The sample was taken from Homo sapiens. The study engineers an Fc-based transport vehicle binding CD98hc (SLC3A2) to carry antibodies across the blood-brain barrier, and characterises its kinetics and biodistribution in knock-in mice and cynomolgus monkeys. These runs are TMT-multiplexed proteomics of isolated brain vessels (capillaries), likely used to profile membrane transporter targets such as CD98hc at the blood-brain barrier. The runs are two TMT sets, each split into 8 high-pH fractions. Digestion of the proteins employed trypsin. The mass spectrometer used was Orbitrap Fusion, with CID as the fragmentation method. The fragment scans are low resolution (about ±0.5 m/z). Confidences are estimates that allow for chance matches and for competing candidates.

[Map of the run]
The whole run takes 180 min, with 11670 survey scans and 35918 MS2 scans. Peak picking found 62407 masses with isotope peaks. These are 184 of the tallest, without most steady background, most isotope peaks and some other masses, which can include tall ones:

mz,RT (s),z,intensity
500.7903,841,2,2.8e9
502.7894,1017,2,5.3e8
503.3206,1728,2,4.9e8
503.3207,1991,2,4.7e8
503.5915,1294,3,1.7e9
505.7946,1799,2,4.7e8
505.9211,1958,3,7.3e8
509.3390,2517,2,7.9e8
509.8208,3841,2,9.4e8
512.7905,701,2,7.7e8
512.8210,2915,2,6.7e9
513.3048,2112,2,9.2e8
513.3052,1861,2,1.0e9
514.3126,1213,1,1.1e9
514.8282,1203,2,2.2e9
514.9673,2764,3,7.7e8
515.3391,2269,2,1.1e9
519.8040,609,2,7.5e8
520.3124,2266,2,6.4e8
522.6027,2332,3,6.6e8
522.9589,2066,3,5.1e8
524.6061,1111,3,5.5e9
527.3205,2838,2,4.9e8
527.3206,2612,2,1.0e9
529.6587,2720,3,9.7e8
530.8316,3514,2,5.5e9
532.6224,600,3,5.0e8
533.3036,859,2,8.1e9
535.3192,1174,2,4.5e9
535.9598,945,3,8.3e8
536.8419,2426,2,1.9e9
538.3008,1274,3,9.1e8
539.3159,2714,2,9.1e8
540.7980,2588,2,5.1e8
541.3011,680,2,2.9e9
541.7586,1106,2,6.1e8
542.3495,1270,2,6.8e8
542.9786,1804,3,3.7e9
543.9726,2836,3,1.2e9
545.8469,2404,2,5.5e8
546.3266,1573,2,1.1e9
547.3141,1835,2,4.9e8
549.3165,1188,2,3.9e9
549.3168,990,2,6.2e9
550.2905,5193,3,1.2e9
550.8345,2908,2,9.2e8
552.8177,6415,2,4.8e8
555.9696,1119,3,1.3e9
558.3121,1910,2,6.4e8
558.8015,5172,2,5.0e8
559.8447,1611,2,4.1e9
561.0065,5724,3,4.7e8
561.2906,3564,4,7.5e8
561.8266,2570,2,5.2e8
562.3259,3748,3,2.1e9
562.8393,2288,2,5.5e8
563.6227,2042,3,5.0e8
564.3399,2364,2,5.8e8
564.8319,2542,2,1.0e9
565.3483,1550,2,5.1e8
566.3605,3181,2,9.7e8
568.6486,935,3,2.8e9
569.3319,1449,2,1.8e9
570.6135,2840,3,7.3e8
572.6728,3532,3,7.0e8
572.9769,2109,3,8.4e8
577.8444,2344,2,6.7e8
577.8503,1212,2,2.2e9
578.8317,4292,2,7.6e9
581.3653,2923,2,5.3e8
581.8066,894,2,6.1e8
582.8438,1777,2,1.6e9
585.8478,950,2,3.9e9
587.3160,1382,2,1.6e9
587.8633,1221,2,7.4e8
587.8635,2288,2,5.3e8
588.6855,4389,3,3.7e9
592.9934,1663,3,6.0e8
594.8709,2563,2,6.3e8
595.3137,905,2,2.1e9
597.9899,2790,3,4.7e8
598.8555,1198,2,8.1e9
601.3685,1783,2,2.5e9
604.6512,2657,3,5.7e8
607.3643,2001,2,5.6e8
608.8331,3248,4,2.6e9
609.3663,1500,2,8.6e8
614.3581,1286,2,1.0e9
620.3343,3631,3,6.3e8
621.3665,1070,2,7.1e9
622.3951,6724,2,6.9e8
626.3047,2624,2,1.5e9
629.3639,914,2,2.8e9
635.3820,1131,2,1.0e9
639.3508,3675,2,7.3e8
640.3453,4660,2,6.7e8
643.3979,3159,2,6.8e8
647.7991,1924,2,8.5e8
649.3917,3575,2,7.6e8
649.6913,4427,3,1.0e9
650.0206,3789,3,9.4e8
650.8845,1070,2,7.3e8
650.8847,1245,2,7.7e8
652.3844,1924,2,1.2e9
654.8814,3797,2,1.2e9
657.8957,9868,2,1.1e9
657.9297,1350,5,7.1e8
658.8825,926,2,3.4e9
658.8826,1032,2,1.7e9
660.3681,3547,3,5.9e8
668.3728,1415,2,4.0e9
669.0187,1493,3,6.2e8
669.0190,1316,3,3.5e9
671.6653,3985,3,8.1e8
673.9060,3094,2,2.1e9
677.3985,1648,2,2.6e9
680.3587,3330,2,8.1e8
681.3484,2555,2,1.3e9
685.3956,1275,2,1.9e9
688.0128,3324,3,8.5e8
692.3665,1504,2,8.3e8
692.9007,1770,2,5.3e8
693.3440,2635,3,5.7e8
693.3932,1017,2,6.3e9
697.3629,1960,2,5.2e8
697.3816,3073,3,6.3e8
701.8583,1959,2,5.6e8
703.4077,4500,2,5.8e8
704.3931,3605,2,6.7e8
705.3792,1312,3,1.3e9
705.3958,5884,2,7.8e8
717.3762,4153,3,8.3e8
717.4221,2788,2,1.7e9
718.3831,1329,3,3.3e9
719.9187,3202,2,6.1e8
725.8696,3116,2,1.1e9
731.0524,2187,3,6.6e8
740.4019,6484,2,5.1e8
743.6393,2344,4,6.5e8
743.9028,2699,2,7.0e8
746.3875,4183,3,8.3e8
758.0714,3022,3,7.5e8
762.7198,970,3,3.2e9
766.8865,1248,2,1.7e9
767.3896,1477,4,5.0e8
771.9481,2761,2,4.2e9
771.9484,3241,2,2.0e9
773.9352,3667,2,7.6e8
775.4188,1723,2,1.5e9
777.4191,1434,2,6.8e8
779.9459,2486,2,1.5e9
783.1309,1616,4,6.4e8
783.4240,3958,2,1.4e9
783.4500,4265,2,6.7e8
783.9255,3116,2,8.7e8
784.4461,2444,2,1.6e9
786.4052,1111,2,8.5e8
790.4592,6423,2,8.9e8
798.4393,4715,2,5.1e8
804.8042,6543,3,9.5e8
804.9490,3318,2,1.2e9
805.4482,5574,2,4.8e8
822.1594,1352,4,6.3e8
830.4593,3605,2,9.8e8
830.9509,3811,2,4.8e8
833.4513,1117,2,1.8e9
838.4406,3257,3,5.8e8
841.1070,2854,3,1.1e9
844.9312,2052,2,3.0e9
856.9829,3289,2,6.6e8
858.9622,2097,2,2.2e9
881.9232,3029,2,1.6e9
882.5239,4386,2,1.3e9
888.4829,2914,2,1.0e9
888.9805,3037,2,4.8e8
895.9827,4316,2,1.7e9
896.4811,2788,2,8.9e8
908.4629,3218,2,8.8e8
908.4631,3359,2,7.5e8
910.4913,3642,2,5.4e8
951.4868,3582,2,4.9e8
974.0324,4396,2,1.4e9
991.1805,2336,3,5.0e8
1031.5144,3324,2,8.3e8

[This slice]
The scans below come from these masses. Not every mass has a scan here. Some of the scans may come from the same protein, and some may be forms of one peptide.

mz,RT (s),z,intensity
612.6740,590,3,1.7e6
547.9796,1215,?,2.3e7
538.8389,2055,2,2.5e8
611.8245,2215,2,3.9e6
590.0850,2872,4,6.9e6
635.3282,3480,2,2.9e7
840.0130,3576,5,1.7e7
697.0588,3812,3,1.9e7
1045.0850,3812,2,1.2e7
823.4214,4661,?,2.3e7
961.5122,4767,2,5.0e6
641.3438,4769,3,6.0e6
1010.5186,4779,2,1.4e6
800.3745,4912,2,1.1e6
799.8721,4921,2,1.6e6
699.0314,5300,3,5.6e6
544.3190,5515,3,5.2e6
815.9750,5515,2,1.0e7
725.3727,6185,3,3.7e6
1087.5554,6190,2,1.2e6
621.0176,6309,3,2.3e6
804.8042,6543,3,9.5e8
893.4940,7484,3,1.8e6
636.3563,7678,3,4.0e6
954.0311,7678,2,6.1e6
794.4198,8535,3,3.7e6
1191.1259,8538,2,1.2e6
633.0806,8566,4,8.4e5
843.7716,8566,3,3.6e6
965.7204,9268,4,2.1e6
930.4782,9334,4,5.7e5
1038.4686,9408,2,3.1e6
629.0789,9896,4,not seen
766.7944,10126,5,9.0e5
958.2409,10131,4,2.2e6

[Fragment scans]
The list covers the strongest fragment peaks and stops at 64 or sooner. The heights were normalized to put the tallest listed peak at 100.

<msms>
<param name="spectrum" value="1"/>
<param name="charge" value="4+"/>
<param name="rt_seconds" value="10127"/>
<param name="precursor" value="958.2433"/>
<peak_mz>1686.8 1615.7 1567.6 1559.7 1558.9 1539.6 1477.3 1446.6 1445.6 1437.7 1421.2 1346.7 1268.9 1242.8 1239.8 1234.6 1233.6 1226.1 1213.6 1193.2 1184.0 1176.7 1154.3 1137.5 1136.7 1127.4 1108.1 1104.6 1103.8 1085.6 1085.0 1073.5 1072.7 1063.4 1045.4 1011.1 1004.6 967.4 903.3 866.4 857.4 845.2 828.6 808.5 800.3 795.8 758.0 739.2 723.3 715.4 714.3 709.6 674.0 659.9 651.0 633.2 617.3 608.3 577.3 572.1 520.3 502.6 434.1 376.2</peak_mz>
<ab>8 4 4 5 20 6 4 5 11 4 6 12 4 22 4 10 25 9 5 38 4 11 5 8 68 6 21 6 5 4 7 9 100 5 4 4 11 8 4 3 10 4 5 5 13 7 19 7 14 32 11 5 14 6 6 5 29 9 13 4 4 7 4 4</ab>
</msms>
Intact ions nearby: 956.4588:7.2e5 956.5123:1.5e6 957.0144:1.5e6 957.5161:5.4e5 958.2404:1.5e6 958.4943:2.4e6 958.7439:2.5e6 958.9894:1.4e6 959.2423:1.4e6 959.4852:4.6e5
First choice: [+229.1629]-DLNLDGFNDIVIGAPLEDDHGGAVYIYHGSGK[+229.1629]
Confidence: 99%
Protein: Integrin alpha-1 (ITGA1, P56199)
Peak identities:
376.2	y1
520.3	y3
577.3	y4
617.3	b9^2+
674.0	b10^2+
714.3	y5
715.4	y18^3+
723.3	b11^2+
739.2	y19^3+
758.0	y20^3+
800.3	b5
857.4	b6
967.4	y16^2+
1004.6	b7 or b17-H2O^2+
1011.1	y27^3+
1072.7	y18^2+
1108.1	y19^2+
1136.7	y20^2+
1193.2	y21^2+
1233.6	b9
1234.6	b9 iso1
1242.8	y22^2+
1346.7	b10
1437.7	y12
1445.6	b11
1446.6	b11 iso1
1477.3	b26^2+
1558.9	b12 or b27^2+
1615.7	b13
1686.8	b14 or y30^2+

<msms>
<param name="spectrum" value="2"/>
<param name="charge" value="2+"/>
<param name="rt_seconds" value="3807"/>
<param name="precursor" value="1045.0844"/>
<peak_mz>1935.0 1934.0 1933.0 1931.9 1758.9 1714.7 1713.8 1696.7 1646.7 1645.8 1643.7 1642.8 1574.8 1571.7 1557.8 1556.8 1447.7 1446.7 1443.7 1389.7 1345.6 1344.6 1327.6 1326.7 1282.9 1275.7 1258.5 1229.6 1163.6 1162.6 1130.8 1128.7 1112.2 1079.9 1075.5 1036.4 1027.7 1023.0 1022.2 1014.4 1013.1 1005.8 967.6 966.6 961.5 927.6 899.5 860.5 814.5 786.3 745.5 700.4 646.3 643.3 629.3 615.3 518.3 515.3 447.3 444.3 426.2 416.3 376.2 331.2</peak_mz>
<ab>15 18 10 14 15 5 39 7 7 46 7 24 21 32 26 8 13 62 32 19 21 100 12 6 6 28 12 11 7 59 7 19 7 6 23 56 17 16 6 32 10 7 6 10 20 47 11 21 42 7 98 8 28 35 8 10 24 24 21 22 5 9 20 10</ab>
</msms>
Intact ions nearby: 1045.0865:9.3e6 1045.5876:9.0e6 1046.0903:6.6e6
First choice: [+229.1629]-TIAQGNLSNTDVQAAK[+229.1629]
Confidence: 99%
Protein: Cytochrome b-c1 complex subunit 2, mitochondrial (UQCRC2, P22695)
Peak identities:
331.2	b1
376.2	y1
416.3	a2
426.2	b2-H2O
444.3	b2
447.3	y2
515.3	b3
518.3	y3
615.3	a4
643.3	b4
646.3	y4
700.4	b5
745.5	y5
786.3	a6
814.5	b6
860.5	y6
899.5	a7
927.6	b7
961.5	y7
1014.4	b8
1036.4	parent-H2O^2+
1075.5	y8
1128.7	b9
1162.6	y9
1163.6	y9 iso1
1229.6	b10
1258.5	y10-NH3
1275.7	y10
1326.7	b11-H2O
1327.6	b11-NH3
1344.6	b11
1345.6	b11 iso1
1389.7	y11
1443.7	b12
1446.7	y12
1447.7	y12 iso1
1556.8	y13-H2O
1557.8	y13-NH3
1571.7	b13
1574.8	y13
1642.8	b14
1643.7	b14 iso1
1645.8	y14
1646.7	y14 iso1
1696.7	b15-NH3
1713.8	b15
1714.7	b15 iso1
1758.9	y15

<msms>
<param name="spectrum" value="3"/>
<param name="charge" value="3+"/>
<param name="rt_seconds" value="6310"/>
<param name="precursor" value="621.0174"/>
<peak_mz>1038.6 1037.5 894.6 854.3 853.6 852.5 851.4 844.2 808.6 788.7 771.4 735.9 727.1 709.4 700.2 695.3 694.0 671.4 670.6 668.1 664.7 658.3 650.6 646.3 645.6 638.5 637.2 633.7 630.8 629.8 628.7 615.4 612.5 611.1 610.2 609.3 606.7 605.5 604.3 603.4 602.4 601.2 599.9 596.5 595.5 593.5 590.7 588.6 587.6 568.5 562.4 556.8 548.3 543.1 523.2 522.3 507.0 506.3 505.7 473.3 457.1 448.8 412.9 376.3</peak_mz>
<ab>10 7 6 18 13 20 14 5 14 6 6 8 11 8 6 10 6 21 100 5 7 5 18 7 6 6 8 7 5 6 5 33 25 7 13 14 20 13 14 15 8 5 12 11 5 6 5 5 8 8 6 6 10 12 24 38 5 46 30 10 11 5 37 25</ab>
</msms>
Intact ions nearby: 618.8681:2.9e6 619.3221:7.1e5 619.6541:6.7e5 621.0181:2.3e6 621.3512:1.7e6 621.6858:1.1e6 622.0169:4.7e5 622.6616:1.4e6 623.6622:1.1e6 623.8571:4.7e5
First choice: [+229.1629]-LRPIDADTIDIYAR
Confidence: 99%
Protein: Gamma-aminobutyric acid receptor subunit delta (GABRD, O14764)
Peak identities:
412.9	b5^2+
506.3	b7^2+
522.3	y4
596.5	b3
615.4	parent-H2O^3+
637.2	y5
670.6	b10^2+
709.4	b4
727.1	b11^2+
808.6	b12^2+
851.4	y7
1037.5	y9

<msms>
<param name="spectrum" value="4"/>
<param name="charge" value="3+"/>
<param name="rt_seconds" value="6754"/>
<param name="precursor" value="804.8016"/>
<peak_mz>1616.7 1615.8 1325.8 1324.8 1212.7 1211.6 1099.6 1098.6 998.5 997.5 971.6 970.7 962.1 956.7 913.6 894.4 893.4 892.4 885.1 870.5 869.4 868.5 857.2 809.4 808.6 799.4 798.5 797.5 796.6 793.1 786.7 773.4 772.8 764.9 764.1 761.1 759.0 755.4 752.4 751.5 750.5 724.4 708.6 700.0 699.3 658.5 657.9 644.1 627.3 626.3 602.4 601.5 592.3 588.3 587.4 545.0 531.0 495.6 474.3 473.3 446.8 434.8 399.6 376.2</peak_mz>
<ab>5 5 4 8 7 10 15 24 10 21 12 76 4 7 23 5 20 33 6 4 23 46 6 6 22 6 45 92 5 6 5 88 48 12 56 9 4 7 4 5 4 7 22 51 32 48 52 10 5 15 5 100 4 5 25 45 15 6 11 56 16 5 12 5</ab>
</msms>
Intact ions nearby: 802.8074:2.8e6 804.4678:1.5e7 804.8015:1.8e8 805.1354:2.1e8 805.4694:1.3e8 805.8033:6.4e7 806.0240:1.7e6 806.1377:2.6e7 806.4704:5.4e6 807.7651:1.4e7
First choice: [+229.1629]-VAPEEHPVLLTEAPLNPK[+229.1629]
Confidence: 99%
Protein: Actin, cytoplasmic 2 (ACTG1, P63261) (or a close relative)
Peak identities:
376.2	y1
399.6	y5^2+
434.8	y6^2+
446.8	b6^2+
473.3	y2
474.3	y2 iso1
545.0	b8^2+
587.4	y3
588.3	y3 iso1
592.3	b9-H2O^2+
601.5	b9^2+
626.3	b4
627.3	b4 iso1
657.9	b10^2+
699.3	b11-H2O^2+
708.6	b11^2+
755.4	b5
761.1	y12^2+
764.1	b12-H2O^2+
773.4	b12^2+
797.5	y5
798.5	y5 iso1
808.6	b13^2+
857.2	b14^2+
868.5	y6
869.4	y6 iso1
885.1	y14-H2O^2+
892.4	b6
893.4	b6 iso1
913.6	b15^2+
970.7	b16^2+
997.5	y7
998.5	y7 iso1
1098.6	y8
1099.6	y8 iso1
1211.6	y9
1212.7	y9 iso1
1324.8	y10
1325.8	y10 iso1
1615.8	b13
1616.7	b13 iso1

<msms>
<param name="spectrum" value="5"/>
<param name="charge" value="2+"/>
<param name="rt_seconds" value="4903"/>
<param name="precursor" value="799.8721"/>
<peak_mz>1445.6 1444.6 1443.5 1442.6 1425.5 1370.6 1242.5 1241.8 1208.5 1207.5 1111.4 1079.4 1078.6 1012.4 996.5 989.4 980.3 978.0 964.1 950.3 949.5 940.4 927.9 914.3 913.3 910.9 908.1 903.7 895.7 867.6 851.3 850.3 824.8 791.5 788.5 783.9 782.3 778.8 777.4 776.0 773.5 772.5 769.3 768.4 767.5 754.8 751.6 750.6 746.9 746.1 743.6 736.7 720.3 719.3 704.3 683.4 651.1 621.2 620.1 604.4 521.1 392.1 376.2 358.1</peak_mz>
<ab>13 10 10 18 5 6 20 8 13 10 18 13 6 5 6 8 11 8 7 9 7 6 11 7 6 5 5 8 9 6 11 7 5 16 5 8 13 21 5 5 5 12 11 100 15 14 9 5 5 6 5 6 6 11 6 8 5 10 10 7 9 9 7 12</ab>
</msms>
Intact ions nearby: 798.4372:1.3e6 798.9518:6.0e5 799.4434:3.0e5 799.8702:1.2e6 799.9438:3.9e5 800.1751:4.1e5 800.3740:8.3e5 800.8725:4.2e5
First choice: [+229.1629]-QMMVMVEEC[+57.0215]GR
Confidence: 90%
Protein: LHFPL tetraspan subfamily member 6 protein (LHFPL6, Q9Y693)
Peak identities:
358.1	b1
392.1	y3
521.1	y4
620.1	b3
719.3	b4
720.3	b4 iso1
850.3	b5
949.5	b6
1078.6	b7
1207.5	b8

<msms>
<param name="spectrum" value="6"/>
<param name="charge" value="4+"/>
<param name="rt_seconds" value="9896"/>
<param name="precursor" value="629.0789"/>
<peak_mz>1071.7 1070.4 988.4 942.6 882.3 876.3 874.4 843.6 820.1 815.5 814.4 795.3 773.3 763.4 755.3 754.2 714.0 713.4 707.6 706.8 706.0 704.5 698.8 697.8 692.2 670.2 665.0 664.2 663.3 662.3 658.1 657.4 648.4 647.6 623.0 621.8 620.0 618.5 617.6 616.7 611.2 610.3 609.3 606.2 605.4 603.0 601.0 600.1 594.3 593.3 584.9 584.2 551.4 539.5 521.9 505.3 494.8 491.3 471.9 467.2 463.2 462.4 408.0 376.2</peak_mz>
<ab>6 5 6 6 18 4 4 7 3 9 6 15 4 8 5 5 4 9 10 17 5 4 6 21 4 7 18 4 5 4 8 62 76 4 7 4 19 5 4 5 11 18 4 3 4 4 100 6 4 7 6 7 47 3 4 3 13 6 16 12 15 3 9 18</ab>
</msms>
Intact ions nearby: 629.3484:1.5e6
First choice: [+229.1629]-DSNTDILLVGAPMYMGTEK[+229.1629]
Confidence: 99%
Protein: Integrin alpha-1 (ITGA1, P56199)
Peak identities:
376.2	y1
494.8	b7^2+
505.3	y2
551.4	b8^2+
601.0	b9^2+
620.0	y9-H2O^2+
648.4	y10-H2O^2+
657.4	y10^2+
663.3	y4
665.0	b11^2+
697.8	y11-H2O^2+
706.8	y11^2+
713.4	b12^2+
763.4	y12^2+
820.1	y13^2+
988.4	b7

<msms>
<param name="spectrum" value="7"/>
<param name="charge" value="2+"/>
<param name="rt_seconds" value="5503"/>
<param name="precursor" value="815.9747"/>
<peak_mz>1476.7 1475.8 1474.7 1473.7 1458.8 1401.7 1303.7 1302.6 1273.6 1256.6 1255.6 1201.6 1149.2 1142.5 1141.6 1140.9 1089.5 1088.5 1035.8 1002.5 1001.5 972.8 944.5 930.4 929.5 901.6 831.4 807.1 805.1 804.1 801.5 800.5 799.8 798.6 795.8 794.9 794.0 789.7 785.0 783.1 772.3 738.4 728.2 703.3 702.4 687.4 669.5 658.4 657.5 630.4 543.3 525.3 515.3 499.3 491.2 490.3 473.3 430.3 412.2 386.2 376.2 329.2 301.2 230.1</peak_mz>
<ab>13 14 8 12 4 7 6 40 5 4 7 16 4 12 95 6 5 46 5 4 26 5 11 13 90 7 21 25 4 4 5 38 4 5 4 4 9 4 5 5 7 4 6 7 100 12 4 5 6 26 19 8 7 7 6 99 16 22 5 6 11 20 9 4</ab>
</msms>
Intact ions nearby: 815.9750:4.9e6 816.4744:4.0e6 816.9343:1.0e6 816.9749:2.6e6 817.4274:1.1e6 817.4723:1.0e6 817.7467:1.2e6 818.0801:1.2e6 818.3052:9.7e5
First choice: [+229.1629]-VTISGLEPDNK[+229.1629]
Confidence: 99%
Protein: Tenascin-X (TNXB, P22105)
Peak identities:
301.2	a1
329.2	b1
376.2	y1
412.2	b2-H2O
430.3	b2
473.3	y2-NH3 or y6^2+
490.3	y2
491.2	y2 iso1
515.3	a3
525.3	b3-H2O
543.3	b3
630.4	b4
669.5	b5-H2O
687.4	b5
702.4	y4
703.3	y4 iso1
800.5	b6
801.5	b6 iso1
807.1	parent-H2O^2+
831.4	y5
929.5	b7
930.4	b7 iso1
944.5	y6
1001.5	y7
1002.5	y7 iso1
1088.5	y8
1089.5	y8 iso1
1141.6	b9
1142.5	b9 iso1
1201.6	y9
1255.6	b10
1256.6	b10 iso1
1302.6	y10
1303.7	y10 iso1

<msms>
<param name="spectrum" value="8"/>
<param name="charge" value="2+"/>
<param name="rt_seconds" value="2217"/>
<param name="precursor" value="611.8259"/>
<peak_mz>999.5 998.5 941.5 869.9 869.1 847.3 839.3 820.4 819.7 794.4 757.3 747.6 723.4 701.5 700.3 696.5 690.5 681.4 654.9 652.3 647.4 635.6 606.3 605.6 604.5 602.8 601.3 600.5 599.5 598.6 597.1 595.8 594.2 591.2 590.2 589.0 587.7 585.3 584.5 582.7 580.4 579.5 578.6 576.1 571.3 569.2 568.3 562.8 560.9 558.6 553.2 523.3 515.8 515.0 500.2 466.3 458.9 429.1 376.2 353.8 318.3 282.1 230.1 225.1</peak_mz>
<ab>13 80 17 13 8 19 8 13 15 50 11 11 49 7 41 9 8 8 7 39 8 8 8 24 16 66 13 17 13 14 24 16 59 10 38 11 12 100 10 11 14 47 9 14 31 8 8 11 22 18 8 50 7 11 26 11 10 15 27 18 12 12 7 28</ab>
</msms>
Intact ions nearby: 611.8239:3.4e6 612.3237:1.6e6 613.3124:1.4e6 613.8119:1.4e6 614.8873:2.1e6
First choice: SHGFAAEFK[+229.1629]
Confidence: 99%
Protein: Double-stranded RNA-specific adenosine deaminase (ADAR, P55265)
Peak identities:
225.1	b2
282.1	b3
376.2	y1
429.1	b4
500.2	b5
523.3	y2
553.2	b6-H2O
568.3	y8^2+
571.3	b6
602.8	parent-H2O^2+
652.3	y3
700.3	b7
701.5	b7 iso1
723.4	y4
794.4	y5
847.3	b8
941.5	y6
998.5	y7
999.5	y7 iso1

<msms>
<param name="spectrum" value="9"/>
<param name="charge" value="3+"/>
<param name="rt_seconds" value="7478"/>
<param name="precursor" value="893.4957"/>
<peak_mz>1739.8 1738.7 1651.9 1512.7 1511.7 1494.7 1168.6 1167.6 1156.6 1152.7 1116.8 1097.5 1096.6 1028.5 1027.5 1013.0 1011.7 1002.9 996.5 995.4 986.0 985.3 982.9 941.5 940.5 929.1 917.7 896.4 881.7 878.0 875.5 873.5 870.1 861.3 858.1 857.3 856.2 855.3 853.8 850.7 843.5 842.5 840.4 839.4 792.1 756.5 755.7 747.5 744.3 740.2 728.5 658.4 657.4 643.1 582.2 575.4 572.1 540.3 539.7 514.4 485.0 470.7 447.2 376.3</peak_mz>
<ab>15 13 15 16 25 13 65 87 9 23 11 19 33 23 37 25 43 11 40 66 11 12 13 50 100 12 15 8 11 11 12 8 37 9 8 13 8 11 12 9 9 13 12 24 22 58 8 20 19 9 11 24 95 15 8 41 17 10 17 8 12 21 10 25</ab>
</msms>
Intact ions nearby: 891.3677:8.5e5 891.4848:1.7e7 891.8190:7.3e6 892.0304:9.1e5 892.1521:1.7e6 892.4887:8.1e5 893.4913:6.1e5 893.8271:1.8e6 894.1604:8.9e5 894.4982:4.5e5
First choice: [+229.1629]-VGPVSAVGVTAPEEESPDAPLAK[+229.1629]
Confidence: 99%
Protein: Tenascin-X (TNXB, P22105)
Peak identities:
376.3	y1
447.2	y2
470.7	y7^2+
514.4	y8^2+
575.4	b11-H2O^2+
582.2	b4
657.4	y4
658.4	y4 iso1
728.5	y5
740.2	b6
747.5	y12-H2O^2+
756.5	y12^2+
792.1	y13^2+
839.4	b7
840.4	b7 iso1
842.5	y14^2+
870.1	b16^2+
896.4	b8
940.5	y7
941.5	y7 iso1
995.4	b9
996.5	b9 iso1
1011.7	b19^2+
1027.5	y8
1028.5	y8 iso1
1096.6	b10
1097.5	b10 iso1
1116.8	b21^2+
1156.6	y9
1167.6	b11
1168.6	b11 iso1
1494.7	y12-NH3 or a14
1511.7	y12
1512.7	y12 iso1
1651.9	b15

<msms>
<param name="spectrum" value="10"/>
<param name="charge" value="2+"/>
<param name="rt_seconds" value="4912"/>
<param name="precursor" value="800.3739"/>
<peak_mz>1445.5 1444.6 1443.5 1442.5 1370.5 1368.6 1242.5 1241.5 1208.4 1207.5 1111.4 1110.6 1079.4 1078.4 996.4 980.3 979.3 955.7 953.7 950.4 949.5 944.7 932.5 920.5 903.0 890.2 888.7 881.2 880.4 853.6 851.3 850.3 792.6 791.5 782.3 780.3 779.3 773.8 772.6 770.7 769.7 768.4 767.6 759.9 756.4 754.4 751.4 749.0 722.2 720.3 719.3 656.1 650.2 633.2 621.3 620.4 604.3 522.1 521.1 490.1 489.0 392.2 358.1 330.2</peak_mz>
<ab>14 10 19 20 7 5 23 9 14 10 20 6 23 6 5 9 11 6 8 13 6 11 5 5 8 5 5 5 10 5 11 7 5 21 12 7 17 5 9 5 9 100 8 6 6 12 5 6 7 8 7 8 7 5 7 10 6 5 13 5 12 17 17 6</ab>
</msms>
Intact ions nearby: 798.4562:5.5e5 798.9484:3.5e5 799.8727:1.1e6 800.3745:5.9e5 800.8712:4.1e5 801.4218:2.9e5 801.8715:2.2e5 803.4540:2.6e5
First choice: [+229.1629]-QMMVMVEEC[+57.0215]GR isolated at M+1
Confidence: 99%
Protein: LHFPL tetraspan subfamily member 6 protein (LHFPL6, Q9Y693)
Peak identities:
330.2	a1
358.1	b1
392.2	y3
489.0	b2
490.1	b2 iso1
521.1	y4
522.1	y4 iso1
620.4	b3
633.2	y5-NH3
650.2	y5
719.3	b4
850.3	b5
880.4	y7
881.2	y7 iso1
932.5	b6-NH3
949.5	b6
979.3	y8
980.3	y8 iso1
1078.4	b7
1110.6	y9
1207.5	b8
1241.5	y10

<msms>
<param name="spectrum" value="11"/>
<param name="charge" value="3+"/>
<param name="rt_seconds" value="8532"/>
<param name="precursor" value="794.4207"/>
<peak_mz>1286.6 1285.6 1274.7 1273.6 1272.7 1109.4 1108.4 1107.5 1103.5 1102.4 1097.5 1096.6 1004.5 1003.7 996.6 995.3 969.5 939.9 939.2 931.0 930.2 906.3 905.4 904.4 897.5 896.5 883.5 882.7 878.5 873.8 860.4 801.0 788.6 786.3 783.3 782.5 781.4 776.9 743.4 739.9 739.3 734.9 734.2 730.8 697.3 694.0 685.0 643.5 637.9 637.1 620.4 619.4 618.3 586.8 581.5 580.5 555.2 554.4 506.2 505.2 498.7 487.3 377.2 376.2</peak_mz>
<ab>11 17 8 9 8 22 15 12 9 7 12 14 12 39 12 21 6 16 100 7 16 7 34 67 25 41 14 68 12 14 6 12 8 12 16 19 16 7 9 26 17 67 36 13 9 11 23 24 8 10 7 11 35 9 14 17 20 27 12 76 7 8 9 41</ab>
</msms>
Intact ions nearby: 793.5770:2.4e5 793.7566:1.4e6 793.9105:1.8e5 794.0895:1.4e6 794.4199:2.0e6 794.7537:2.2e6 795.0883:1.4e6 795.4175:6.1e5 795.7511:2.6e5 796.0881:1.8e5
First choice: [+229.1629]-ETGSGGWPNGLTVDYLEK[+229.1629]
Confidence: 90%
Protein: Prolow-density lipoprotein receptor-related protein 1 (LRP1, Q07954)
Peak identities:
376.2	y1
377.2	y1 iso1
487.3	y2-H2O
498.7	y6^2+
505.2	y2
506.2	y2 iso1
586.8	b10^2+
618.3	y3
619.4	y3 iso1
643.5	b11^2+
694.0	b12^2+
739.9	y11^2+
743.4	b13^2+
781.4	y4
788.6	parent-H2O^3+
801.0	b14^2+
882.7	b15^2+
896.5	y5
897.5	y5 iso1
904.4	b7
905.4	b7 iso1
939.2	b16^2+
1003.7	b17^2+
1096.6	y7
1097.5	y7 iso1
1285.6	b11
1286.6	b11 iso1

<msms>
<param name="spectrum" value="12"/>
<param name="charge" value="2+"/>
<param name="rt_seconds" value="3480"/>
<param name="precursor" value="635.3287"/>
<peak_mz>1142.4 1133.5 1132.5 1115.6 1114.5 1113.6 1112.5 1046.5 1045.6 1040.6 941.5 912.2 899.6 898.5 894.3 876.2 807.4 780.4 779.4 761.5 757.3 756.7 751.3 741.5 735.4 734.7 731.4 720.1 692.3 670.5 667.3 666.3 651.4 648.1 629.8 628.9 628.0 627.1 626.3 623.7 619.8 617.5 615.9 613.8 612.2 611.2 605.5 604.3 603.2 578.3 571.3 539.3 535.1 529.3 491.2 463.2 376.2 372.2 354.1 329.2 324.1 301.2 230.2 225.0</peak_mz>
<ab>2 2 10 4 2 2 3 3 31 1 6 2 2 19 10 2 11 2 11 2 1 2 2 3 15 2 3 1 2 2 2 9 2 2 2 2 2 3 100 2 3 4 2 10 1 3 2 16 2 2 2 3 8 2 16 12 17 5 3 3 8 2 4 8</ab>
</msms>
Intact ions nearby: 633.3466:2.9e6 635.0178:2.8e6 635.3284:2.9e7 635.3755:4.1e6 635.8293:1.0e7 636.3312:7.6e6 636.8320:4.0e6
First choice: HSFYMLDK[+229.1629]
Confidence: 99%
Protein: Integrin alpha-1 (ITGA1, P56199)
Peak identities:
225.0	b2
354.1	b3-H2O
372.2	b3
376.2	y1
491.2	y2
535.1	b4
604.3	y3
605.5	y3 iso1
626.3	parent-H2O^2+
666.3	b5
667.3	b5 iso1
735.4	y4
779.4	b6
780.4	b6 iso1
894.3	b7
898.5	y5
899.6	y5 iso1
1045.6	y6
1046.5	y6 iso1
1114.5	y7-H2O
1115.6	y7-NH3
1132.5	y7
1133.5	y7 iso1

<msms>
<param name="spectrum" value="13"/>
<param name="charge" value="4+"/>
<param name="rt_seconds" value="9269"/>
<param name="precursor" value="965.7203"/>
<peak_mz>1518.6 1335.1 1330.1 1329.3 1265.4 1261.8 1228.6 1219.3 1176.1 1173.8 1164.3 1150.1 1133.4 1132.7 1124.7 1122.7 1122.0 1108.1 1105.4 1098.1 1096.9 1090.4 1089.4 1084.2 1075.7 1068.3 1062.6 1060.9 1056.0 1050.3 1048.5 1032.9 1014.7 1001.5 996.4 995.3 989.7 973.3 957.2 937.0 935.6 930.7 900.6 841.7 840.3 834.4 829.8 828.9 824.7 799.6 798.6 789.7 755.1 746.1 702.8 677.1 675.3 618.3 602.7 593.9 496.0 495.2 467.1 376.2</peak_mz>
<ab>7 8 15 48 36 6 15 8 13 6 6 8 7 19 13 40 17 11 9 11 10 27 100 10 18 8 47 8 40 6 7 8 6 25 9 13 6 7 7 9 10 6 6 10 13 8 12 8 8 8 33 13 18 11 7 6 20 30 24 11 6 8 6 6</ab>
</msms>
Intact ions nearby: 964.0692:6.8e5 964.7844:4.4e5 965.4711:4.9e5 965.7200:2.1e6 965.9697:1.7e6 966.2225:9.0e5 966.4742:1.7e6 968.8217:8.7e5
First choice: [+229.1629]-C[+57.0215]FGFVTYSNVEEADAAMAASPHAVDGN[+0.9840]TVELK[+229.1629]
Confidence: 55%
Other possibilities: other, 45%
Protein: Heterogeneous nuclear ribonucleoprotein A0 (HNRNPA0, Q13151), if the peptide is right
Peak identities:
376.2	y1
618.3	y3
834.4	y14^2+
840.3	b5
935.6	y16^2+
1089.4	y29^3+
1096.9	b18^2+
1105.4	y8
1132.7	b19^2+
1164.3	y21^2+
1176.1	b20^2+
1228.6	y22^2+
1335.1	y24^2+

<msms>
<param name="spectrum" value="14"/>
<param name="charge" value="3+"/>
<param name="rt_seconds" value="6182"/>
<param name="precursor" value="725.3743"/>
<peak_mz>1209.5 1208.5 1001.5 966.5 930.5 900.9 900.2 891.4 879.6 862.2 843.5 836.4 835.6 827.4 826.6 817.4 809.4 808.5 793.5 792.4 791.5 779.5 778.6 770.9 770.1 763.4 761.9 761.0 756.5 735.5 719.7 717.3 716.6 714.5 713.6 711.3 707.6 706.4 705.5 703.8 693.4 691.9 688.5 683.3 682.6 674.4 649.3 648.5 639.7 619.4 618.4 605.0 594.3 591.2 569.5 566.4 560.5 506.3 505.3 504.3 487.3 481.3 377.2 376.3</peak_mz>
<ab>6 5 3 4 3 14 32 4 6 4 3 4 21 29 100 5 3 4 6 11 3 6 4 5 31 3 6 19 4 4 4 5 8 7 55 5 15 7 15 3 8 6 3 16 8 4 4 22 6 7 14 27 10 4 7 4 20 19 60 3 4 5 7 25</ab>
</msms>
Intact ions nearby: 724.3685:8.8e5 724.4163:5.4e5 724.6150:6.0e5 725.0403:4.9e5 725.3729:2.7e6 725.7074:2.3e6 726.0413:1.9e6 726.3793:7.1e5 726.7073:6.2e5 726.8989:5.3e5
First choice: [+229.1629]-FEQEMATAASSSSLEK[+229.1629]
Confidence: 99%
Protein: Actin, cytoplasmic 2 (ACTG1, P63261) (or a close relative)
Peak identities:
376.3	y1
487.3	y2-H2O
505.3	y2
560.5	b8-H2O^2+
605.0	b9^2+
618.4	y3
619.4	y3 iso1
648.5	b10^2+
691.9	b11^2+
705.5	y4
763.4	b4
792.4	y5
793.5	y5 iso1
826.6	b14-H2O^2+
835.6	b14^2+
879.6	y6
900.2	b15^2+
966.5	y7
1208.5	b9

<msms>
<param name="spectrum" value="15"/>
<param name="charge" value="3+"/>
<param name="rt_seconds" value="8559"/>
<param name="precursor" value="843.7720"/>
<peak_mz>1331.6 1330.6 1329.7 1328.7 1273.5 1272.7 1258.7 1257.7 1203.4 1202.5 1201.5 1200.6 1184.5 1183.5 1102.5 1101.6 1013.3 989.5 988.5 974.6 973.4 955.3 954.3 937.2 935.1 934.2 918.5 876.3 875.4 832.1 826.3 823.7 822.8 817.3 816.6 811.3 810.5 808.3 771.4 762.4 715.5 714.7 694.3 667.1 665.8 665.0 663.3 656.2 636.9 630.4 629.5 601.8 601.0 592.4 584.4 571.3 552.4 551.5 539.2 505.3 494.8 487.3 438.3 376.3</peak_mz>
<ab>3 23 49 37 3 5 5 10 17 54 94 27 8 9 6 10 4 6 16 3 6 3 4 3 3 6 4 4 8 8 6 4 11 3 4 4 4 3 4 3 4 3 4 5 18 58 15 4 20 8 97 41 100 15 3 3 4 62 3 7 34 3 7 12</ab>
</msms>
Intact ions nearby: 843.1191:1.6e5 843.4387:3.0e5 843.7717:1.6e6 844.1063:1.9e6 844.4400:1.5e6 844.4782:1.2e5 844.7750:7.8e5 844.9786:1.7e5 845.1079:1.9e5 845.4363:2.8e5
Against scan 6, the neutral mass is about 16.01 Da heavier. Recurring here: that scan's b7, b7^2+, b8^2+, b9^2+, b11^2+, y1, y2 and y4. Shifted by that mass, divided by the ion's charge: scan 6's y12^2+ to 771.4.
First choice: [+229.1629]-DSNTDILLVGAPMYM[+15.9949]GTEK[+229.1629]
Confidence: 99%
Protein: Integrin alpha-1 (ITGA1, P56199)
Peak identities:
376.3	y1
494.8	b7^2+
505.3	y2
551.5	b8^2+
601.0	b9^2+
601.8	y8^2+
629.5	b10^2+
636.9	y9^2+
663.3	y4
665.0	b11^2+
762.4	b5
771.4	y12^2+
810.5	y5
875.4	b6
876.3	b6 iso1
973.4	y6
974.6	y6 iso1
988.5	b7
989.5	b7 iso1
1101.6	b8
1102.5	b8 iso1
1183.5	y8-H2O
1200.6	b9
1201.5	y8
1202.5	y8 iso1
1257.7	b10
1258.7	b10 iso1
1272.7	y9
1273.5	y9 iso1
1328.7	b11
1329.7	y10
1330.6	y10 iso1

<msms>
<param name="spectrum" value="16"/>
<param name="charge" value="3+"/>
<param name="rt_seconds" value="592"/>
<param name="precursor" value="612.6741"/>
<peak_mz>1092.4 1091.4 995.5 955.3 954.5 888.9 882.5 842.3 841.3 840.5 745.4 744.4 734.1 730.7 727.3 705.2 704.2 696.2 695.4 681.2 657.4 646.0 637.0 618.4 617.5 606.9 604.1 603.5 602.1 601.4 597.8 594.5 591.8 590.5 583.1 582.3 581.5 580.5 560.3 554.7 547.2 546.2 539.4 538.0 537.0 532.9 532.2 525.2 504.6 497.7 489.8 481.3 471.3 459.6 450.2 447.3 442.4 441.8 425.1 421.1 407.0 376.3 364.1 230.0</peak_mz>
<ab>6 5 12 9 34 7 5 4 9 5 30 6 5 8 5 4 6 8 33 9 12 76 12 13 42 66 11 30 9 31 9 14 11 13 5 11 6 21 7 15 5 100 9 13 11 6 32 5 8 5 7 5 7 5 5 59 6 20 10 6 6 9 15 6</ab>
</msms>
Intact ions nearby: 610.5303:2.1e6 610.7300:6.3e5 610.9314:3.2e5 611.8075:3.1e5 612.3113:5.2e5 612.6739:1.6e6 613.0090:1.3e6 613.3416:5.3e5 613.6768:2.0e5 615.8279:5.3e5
First choice: RGSNTTSHLHQAVAK[+229.1629]
Confidence: 99%
Protein: Cytochrome b-c1 complex subunit 2, mitochondrial (UQCRC2, P22695)
Peak identities:
376.3	y1
421.1	b8^2+
441.8	y6^2+
447.3	y2
546.2	y3 or b10^2+
601.4	b11-H2O^2+ or y9-H2O^2+
606.9	parent-H2O^3+
617.5	y4
618.4	y4 iso1
637.0	b12-H2O^2+
646.0	b12^2+
695.4	b13^2+
704.2	b7
745.4	y5
840.5	y14^2+
841.3	b8
842.3	b8 iso1
882.5	y6
954.5	b9
955.3	b9 iso1
995.5	y7
1091.4	b10

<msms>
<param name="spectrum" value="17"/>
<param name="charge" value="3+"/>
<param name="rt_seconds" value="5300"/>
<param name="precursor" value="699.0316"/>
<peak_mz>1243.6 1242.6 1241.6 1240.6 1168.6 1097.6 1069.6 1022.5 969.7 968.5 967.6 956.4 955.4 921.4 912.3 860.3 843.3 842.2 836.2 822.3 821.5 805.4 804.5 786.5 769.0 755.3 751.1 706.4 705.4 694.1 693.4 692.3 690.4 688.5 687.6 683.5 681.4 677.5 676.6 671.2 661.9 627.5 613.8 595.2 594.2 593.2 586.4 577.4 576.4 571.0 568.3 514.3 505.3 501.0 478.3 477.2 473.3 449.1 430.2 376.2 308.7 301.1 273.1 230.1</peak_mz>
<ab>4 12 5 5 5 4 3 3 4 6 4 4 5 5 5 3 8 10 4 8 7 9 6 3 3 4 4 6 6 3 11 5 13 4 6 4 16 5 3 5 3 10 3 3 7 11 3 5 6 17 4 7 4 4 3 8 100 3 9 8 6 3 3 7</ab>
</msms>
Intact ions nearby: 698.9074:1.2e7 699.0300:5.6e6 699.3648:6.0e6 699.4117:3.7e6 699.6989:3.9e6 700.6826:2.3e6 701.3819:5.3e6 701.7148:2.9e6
First choice: [+229.1629]-DRDPNSLLISC[+57.0215]AVSYR
Confidence: 99%
Protein: Tenascin-X (TNXB, P22105)
Peak identities:
473.3	a2
571.0	b8^2+
627.5	b9^2+
693.4	parent-H2O^3+
751.1	b11^2+
755.3	y6
786.5	b12^2+
842.2	y7
955.4	y8
956.4	y8 iso1

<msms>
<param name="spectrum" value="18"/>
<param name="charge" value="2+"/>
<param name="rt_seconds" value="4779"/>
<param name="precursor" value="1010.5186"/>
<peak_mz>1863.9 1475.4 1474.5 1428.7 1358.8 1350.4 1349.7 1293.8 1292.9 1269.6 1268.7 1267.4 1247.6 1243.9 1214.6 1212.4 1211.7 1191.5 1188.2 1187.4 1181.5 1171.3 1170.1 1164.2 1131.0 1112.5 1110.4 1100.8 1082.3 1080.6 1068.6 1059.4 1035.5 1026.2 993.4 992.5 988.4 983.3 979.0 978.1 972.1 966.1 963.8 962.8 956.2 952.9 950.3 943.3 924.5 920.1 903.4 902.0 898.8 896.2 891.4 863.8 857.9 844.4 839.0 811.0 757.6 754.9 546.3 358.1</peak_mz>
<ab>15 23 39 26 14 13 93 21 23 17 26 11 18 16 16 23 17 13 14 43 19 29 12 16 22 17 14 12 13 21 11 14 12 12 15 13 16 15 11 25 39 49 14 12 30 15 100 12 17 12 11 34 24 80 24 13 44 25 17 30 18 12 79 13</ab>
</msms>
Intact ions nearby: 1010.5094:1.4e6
First choice: [+229.1629]-QTC[+57.0215]GYTSGQFDLGK[+229.1629]
Confidence: 90%
Protein: LHFPL tetraspan subfamily member 6 protein (LHFPL6, Q9Y693)
Peak identities:
358.1	b1
546.3	y3
993.4	y7
1080.6	y8
1181.5	y9
1212.4	b9
1474.5	b11
1475.4	b11 iso1

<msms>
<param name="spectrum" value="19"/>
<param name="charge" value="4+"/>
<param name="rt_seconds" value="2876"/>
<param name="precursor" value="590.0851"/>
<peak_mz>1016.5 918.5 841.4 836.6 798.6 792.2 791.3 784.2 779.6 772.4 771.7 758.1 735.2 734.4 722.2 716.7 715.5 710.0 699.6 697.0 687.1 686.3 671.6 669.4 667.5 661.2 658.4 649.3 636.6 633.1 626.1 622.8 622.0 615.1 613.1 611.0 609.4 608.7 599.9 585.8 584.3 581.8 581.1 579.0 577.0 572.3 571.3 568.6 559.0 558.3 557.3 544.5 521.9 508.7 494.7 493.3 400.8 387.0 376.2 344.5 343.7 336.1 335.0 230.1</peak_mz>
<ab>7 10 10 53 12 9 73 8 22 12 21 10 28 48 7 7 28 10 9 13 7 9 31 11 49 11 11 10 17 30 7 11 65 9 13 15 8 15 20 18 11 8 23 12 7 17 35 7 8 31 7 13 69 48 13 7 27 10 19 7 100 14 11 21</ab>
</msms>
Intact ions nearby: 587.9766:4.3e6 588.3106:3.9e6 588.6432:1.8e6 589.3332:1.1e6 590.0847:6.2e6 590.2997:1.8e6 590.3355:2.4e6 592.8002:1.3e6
First choice: [+229.1629]-VRGEESEVTVGGLEPGRK[+229.1629]
Confidence: 99%
Protein: Tenascin-X (TNXB, P22105)
Peak identities:
336.1	b4^2+
343.7	y4^2+
376.2	y1
400.8	b5^2+
493.3	y7^2+
508.7	b7^2+
521.9	y8^2+
558.3	b8^2+
571.3	y9^2+ or y3-H2O
585.8	parent-H2O^4+
608.7	b9^2+
622.0	y10^2+
658.4	b10^2+
669.4	y4-NH3
671.6	y11^2+
686.3	y4
687.1	b11^2+
715.5	b12^2+
772.4	b13^2+ or a5
779.6	y13^2+
836.6	b14^2+
1016.5	b7

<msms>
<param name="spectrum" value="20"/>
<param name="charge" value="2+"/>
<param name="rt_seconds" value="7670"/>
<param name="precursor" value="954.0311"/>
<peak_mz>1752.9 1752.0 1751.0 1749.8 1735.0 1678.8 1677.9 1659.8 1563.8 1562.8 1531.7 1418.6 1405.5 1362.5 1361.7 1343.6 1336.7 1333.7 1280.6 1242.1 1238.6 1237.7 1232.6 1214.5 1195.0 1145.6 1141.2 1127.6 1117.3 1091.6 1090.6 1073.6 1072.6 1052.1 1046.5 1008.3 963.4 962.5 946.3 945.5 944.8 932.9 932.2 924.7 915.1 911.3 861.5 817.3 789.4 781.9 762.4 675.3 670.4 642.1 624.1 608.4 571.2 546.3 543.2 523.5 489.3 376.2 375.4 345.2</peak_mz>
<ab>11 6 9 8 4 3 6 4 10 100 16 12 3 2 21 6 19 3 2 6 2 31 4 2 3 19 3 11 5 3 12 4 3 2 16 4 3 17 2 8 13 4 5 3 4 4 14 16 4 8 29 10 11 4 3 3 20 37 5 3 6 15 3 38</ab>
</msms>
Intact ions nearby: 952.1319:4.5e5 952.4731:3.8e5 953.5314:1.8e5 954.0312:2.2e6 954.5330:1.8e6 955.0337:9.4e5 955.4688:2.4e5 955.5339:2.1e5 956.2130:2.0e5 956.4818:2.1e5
First choice: [+229.1629]-DPEVFQTVSEGLK[+229.1629]
Confidence: 99%
Protein: EH domain-containing protein 3 (EHD3, Q9NZN3)
Peak identities:
345.2	b1
376.2	y1
489.3	y2
543.2	a3
546.3	y3
571.2	b3
670.4	b4
675.3	y4
762.4	y5
781.9	y12^2+
789.4	a5
817.3	b5
861.5	y6
944.8	parent-H2O^2+
962.5	y7
963.4	y7 iso1
1046.5	b7
1072.6	y8-H2O
1073.6	y8-NH3
1090.6	y8
1091.6	y8 iso1
1127.6	b8-H2O
1145.6	b8
1232.6	b9
1237.7	y9
1238.6	y9 iso1
1333.7	a10
1336.7	y10
1343.6	b10-H2O
1361.7	b10
1362.5	b10 iso1
1418.6	b11
1531.7	b12
1562.8	y12
1563.8	y12 iso1

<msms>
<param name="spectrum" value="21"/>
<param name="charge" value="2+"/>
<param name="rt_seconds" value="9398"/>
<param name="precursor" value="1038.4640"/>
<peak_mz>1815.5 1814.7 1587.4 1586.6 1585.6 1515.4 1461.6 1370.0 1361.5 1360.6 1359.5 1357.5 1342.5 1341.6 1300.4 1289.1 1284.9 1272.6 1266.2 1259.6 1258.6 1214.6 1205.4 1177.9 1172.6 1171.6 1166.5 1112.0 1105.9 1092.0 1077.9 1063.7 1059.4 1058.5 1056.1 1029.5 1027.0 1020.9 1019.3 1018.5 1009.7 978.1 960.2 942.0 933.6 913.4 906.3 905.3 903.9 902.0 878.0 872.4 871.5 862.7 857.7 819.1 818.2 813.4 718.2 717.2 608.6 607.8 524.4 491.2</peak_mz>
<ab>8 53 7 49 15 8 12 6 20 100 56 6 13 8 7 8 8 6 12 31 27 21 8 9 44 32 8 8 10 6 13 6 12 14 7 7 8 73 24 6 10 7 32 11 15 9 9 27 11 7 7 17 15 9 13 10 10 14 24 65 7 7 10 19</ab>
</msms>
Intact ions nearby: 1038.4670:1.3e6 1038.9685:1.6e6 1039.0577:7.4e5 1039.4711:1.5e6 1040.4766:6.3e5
First choice: no confident match

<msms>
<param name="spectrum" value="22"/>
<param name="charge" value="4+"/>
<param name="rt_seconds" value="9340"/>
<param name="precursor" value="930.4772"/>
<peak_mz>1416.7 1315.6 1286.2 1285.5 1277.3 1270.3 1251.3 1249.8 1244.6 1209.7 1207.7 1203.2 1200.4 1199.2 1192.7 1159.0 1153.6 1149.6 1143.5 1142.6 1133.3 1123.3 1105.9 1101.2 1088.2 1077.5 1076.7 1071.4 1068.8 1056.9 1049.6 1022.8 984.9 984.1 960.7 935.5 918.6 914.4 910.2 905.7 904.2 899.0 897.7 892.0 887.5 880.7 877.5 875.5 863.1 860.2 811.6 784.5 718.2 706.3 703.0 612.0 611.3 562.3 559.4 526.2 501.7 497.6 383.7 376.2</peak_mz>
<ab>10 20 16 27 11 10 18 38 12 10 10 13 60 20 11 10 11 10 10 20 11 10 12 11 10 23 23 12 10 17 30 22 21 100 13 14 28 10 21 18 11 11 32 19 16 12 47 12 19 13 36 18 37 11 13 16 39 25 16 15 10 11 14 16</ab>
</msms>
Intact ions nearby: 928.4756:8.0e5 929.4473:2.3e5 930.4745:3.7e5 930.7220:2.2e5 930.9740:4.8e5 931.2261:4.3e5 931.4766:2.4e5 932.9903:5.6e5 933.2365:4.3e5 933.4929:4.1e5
First choice: [+229.1629]-DGIHNVEGVAVDWMGDNLYWTDDGPK[+229.1629]K[+229.1629]
Confidence: 99%
Protein: Prolow-density lipoprotein receptor-related protein 1 (LRP1, Q07954)
Peak identities:
376.2	y1
383.7	b5^2+
526.2	b8^2+
559.4	y6^2+
611.3	b10^2+
703.0	y8^2+
784.5	y9^2+
811.6	b13^2+
887.5	y4
905.7	b15^2+
984.1	y13^2+
1049.6	y14^2+
1076.7	b18^2+
1142.6	y15^2+
1200.4	y16^2+
1249.8	y17^2+
1251.3	b20^2+
1285.5	y18^2+
1416.7	b23^2+

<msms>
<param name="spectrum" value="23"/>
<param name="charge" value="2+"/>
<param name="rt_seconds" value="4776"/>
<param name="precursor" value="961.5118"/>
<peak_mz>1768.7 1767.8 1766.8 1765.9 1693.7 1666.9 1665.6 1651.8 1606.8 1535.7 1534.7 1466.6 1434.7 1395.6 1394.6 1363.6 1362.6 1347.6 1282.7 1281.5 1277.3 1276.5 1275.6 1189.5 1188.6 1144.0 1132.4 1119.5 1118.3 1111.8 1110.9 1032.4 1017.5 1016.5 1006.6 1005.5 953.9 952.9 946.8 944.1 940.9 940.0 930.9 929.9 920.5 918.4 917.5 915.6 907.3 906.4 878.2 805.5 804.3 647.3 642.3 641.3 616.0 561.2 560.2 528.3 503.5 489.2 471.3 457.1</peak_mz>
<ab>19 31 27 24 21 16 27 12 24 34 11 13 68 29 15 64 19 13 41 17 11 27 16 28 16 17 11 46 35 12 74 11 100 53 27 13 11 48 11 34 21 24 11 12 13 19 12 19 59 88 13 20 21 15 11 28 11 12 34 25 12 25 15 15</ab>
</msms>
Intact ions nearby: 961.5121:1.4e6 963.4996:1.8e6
First choice: [+229.1629]-SATASSGDVLYIAGQPR
Confidence: 99%
Protein: Integrin alpha-1 (ITGA1, P56199)
Peak identities:
457.1	y4
471.3	b3-H2O
489.2	b3
528.3	y5
560.2	b4
561.2	b4 iso1
641.3	y6
642.3	y6 iso1
647.3	b5
804.3	y7
906.4	b8
907.3	b8 iso1
917.5	y8
952.9	parent-H2O^2+
1005.5	b9
1016.5	y9
1188.6	y11
1275.6	y12
1281.5	b11
1362.6	y13
1394.6	b12
1534.7	y15

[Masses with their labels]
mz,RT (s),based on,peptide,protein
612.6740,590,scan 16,RGSNTTSHLHQAVAK[+229.1629],UQCRC2
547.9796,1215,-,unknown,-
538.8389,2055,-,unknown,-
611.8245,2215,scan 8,SHGFAAEFK[+229.1629],ADAR
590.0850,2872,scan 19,[+229.1629]-VRGEESEVTVGGLEPGRK[+229.1629],TNXB
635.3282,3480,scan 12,HSFYMLDK[+229.1629],ITGA1
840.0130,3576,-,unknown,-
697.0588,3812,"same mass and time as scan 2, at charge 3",[+229.1629]-TIAQGNLSNTDVQAAK[+229.1629],UQCRC2
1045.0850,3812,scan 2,[+229.1629]-TIAQGNLSNTDVQAAK[+229.1629],UQCRC2
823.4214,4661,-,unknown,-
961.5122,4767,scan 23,[+229.1629]-SATASSGDVLYIAGQPR,ITGA1
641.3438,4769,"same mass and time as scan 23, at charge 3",[+229.1629]-SATASSGDVLYIAGQPR,ITGA1
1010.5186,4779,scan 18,[+229.1629]-QTC[+57.0215]GYTSGQFDLGK[+229.1629],LHFPL6
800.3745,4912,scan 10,[+229.1629]-QMMVMVEEC[+57.0215]GR isolated at M+1,LHFPL6
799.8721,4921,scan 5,[+229.1629]-QMMVMVEEC[+57.0215]GR,LHFPL6
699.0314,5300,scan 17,[+229.1629]-DRDPNSLLISC[+57.0215]AVSYR,TNXB
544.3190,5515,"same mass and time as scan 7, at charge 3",[+229.1629]-VTISGLEPDNK[+229.1629],TNXB
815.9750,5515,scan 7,[+229.1629]-VTISGLEPDNK[+229.1629],TNXB
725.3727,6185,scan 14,[+229.1629]-FEQEMATAASSSSLEK[+229.1629],ACTG1 (or a close relative)
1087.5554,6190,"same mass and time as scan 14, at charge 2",[+229.1629]-FEQEMATAASSSSLEK[+229.1629],ACTG1 (or a close relative)
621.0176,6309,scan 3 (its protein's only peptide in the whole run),[+229.1629]-LRPIDADTIDIYAR,GABRD (rests on one peptide)
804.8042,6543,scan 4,[+229.1629]-VAPEEHPVLLTEAPLNPK[+229.1629],ACTG1 (or a close relative)
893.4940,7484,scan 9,[+229.1629]-VGPVSAVGVTAPEEESPDAPLAK[+229.1629],TNXB
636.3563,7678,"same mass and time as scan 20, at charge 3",[+229.1629]-DPEVFQTVSEGLK[+229.1629],EHD3
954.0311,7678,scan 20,[+229.1629]-DPEVFQTVSEGLK[+229.1629],EHD3
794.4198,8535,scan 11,[+229.1629]-ETGSGGWPNGLTVDYLEK[+229.1629],LRP1
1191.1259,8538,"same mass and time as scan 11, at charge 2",[+229.1629]-ETGSGGWPNGLTVDYLEK[+229.1629],LRP1
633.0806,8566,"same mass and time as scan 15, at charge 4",[+229.1629]-DSNTDILLVGAPMYM[+15.9949]GTEK[+229.1629],ITGA1
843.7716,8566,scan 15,[+229.1629]-DSNTDILLVGAPMYM[+15.9949]GTEK[+229.1629],ITGA1
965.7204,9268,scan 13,[+229.1629]-C[+57.0215]FGFVTYSNVEEADAAMAASPHAVDGN[+0.9840]TVELK[+229.1629] (uncertain),"HNRNPA0, if the peptide is right"
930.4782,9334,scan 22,[+229.1629]-DGIHNVEGVAVDWMGDNLYWTDDGPK[+229.1629]K[+229.1629],LRP1
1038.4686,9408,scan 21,unknown,-
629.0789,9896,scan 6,[+229.1629]-DSNTDILLVGAPMYMGTEK[+229.1629],ITGA1
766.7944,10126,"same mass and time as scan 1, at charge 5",[+229.1629]-DLNLDGFNDIVIGAPLEDDHGGAVYIYHGSGK[+229.1629],ITGA1
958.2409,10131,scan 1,[+229.1629]-DLNLDGFNDIVIGAPLEDDHGGAVYIYHGSGK[+229.1629],ITGA1

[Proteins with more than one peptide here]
- Scans 1, 6, 12, 15 and 23: 4 peptides of Integrin alpha-1 (ITGA1, P56199). These scans cover residues 442-458, 502-520, 580-611 and 759-766 of its 1179 residues.
- Scans 2 and 16: 2 peptides of Cytochrome b-c1 complex subunit 2, mitochondrial (UQCRC2, P22695). These scans cover residues 301-315 and 360-375 of its 453 residues.
- Scans 4 and 14: 2 peptides of Actin, cytoplasmic 2 (ACTG1, P63261). These scans cover residues 96-113 and 223-238 of its 375 residues. Each could also come from a close relative.
- Scans 5, 10 and 18: 2 peptides of LHFPL tetraspan subfamily member 6 protein (LHFPL6, Q9Y693). These scans cover residues 60-70 and 150-163 of its 200 residues.
- Scans 7, 9, 17 and 19: 4 peptides of Tenascin-X (TNXB, P22105). These scans cover residues 2172-2194, 2356-2366, 2782-2799 and 4172-4187 of its 4244 residues.
- Scans 11 and 22: 2 peptides of Prolow-density lipoprotein receptor-related protein 1 (LRP1, Q07954). These scans cover residues 599-625 and 1429-1446 of its 4544 residues.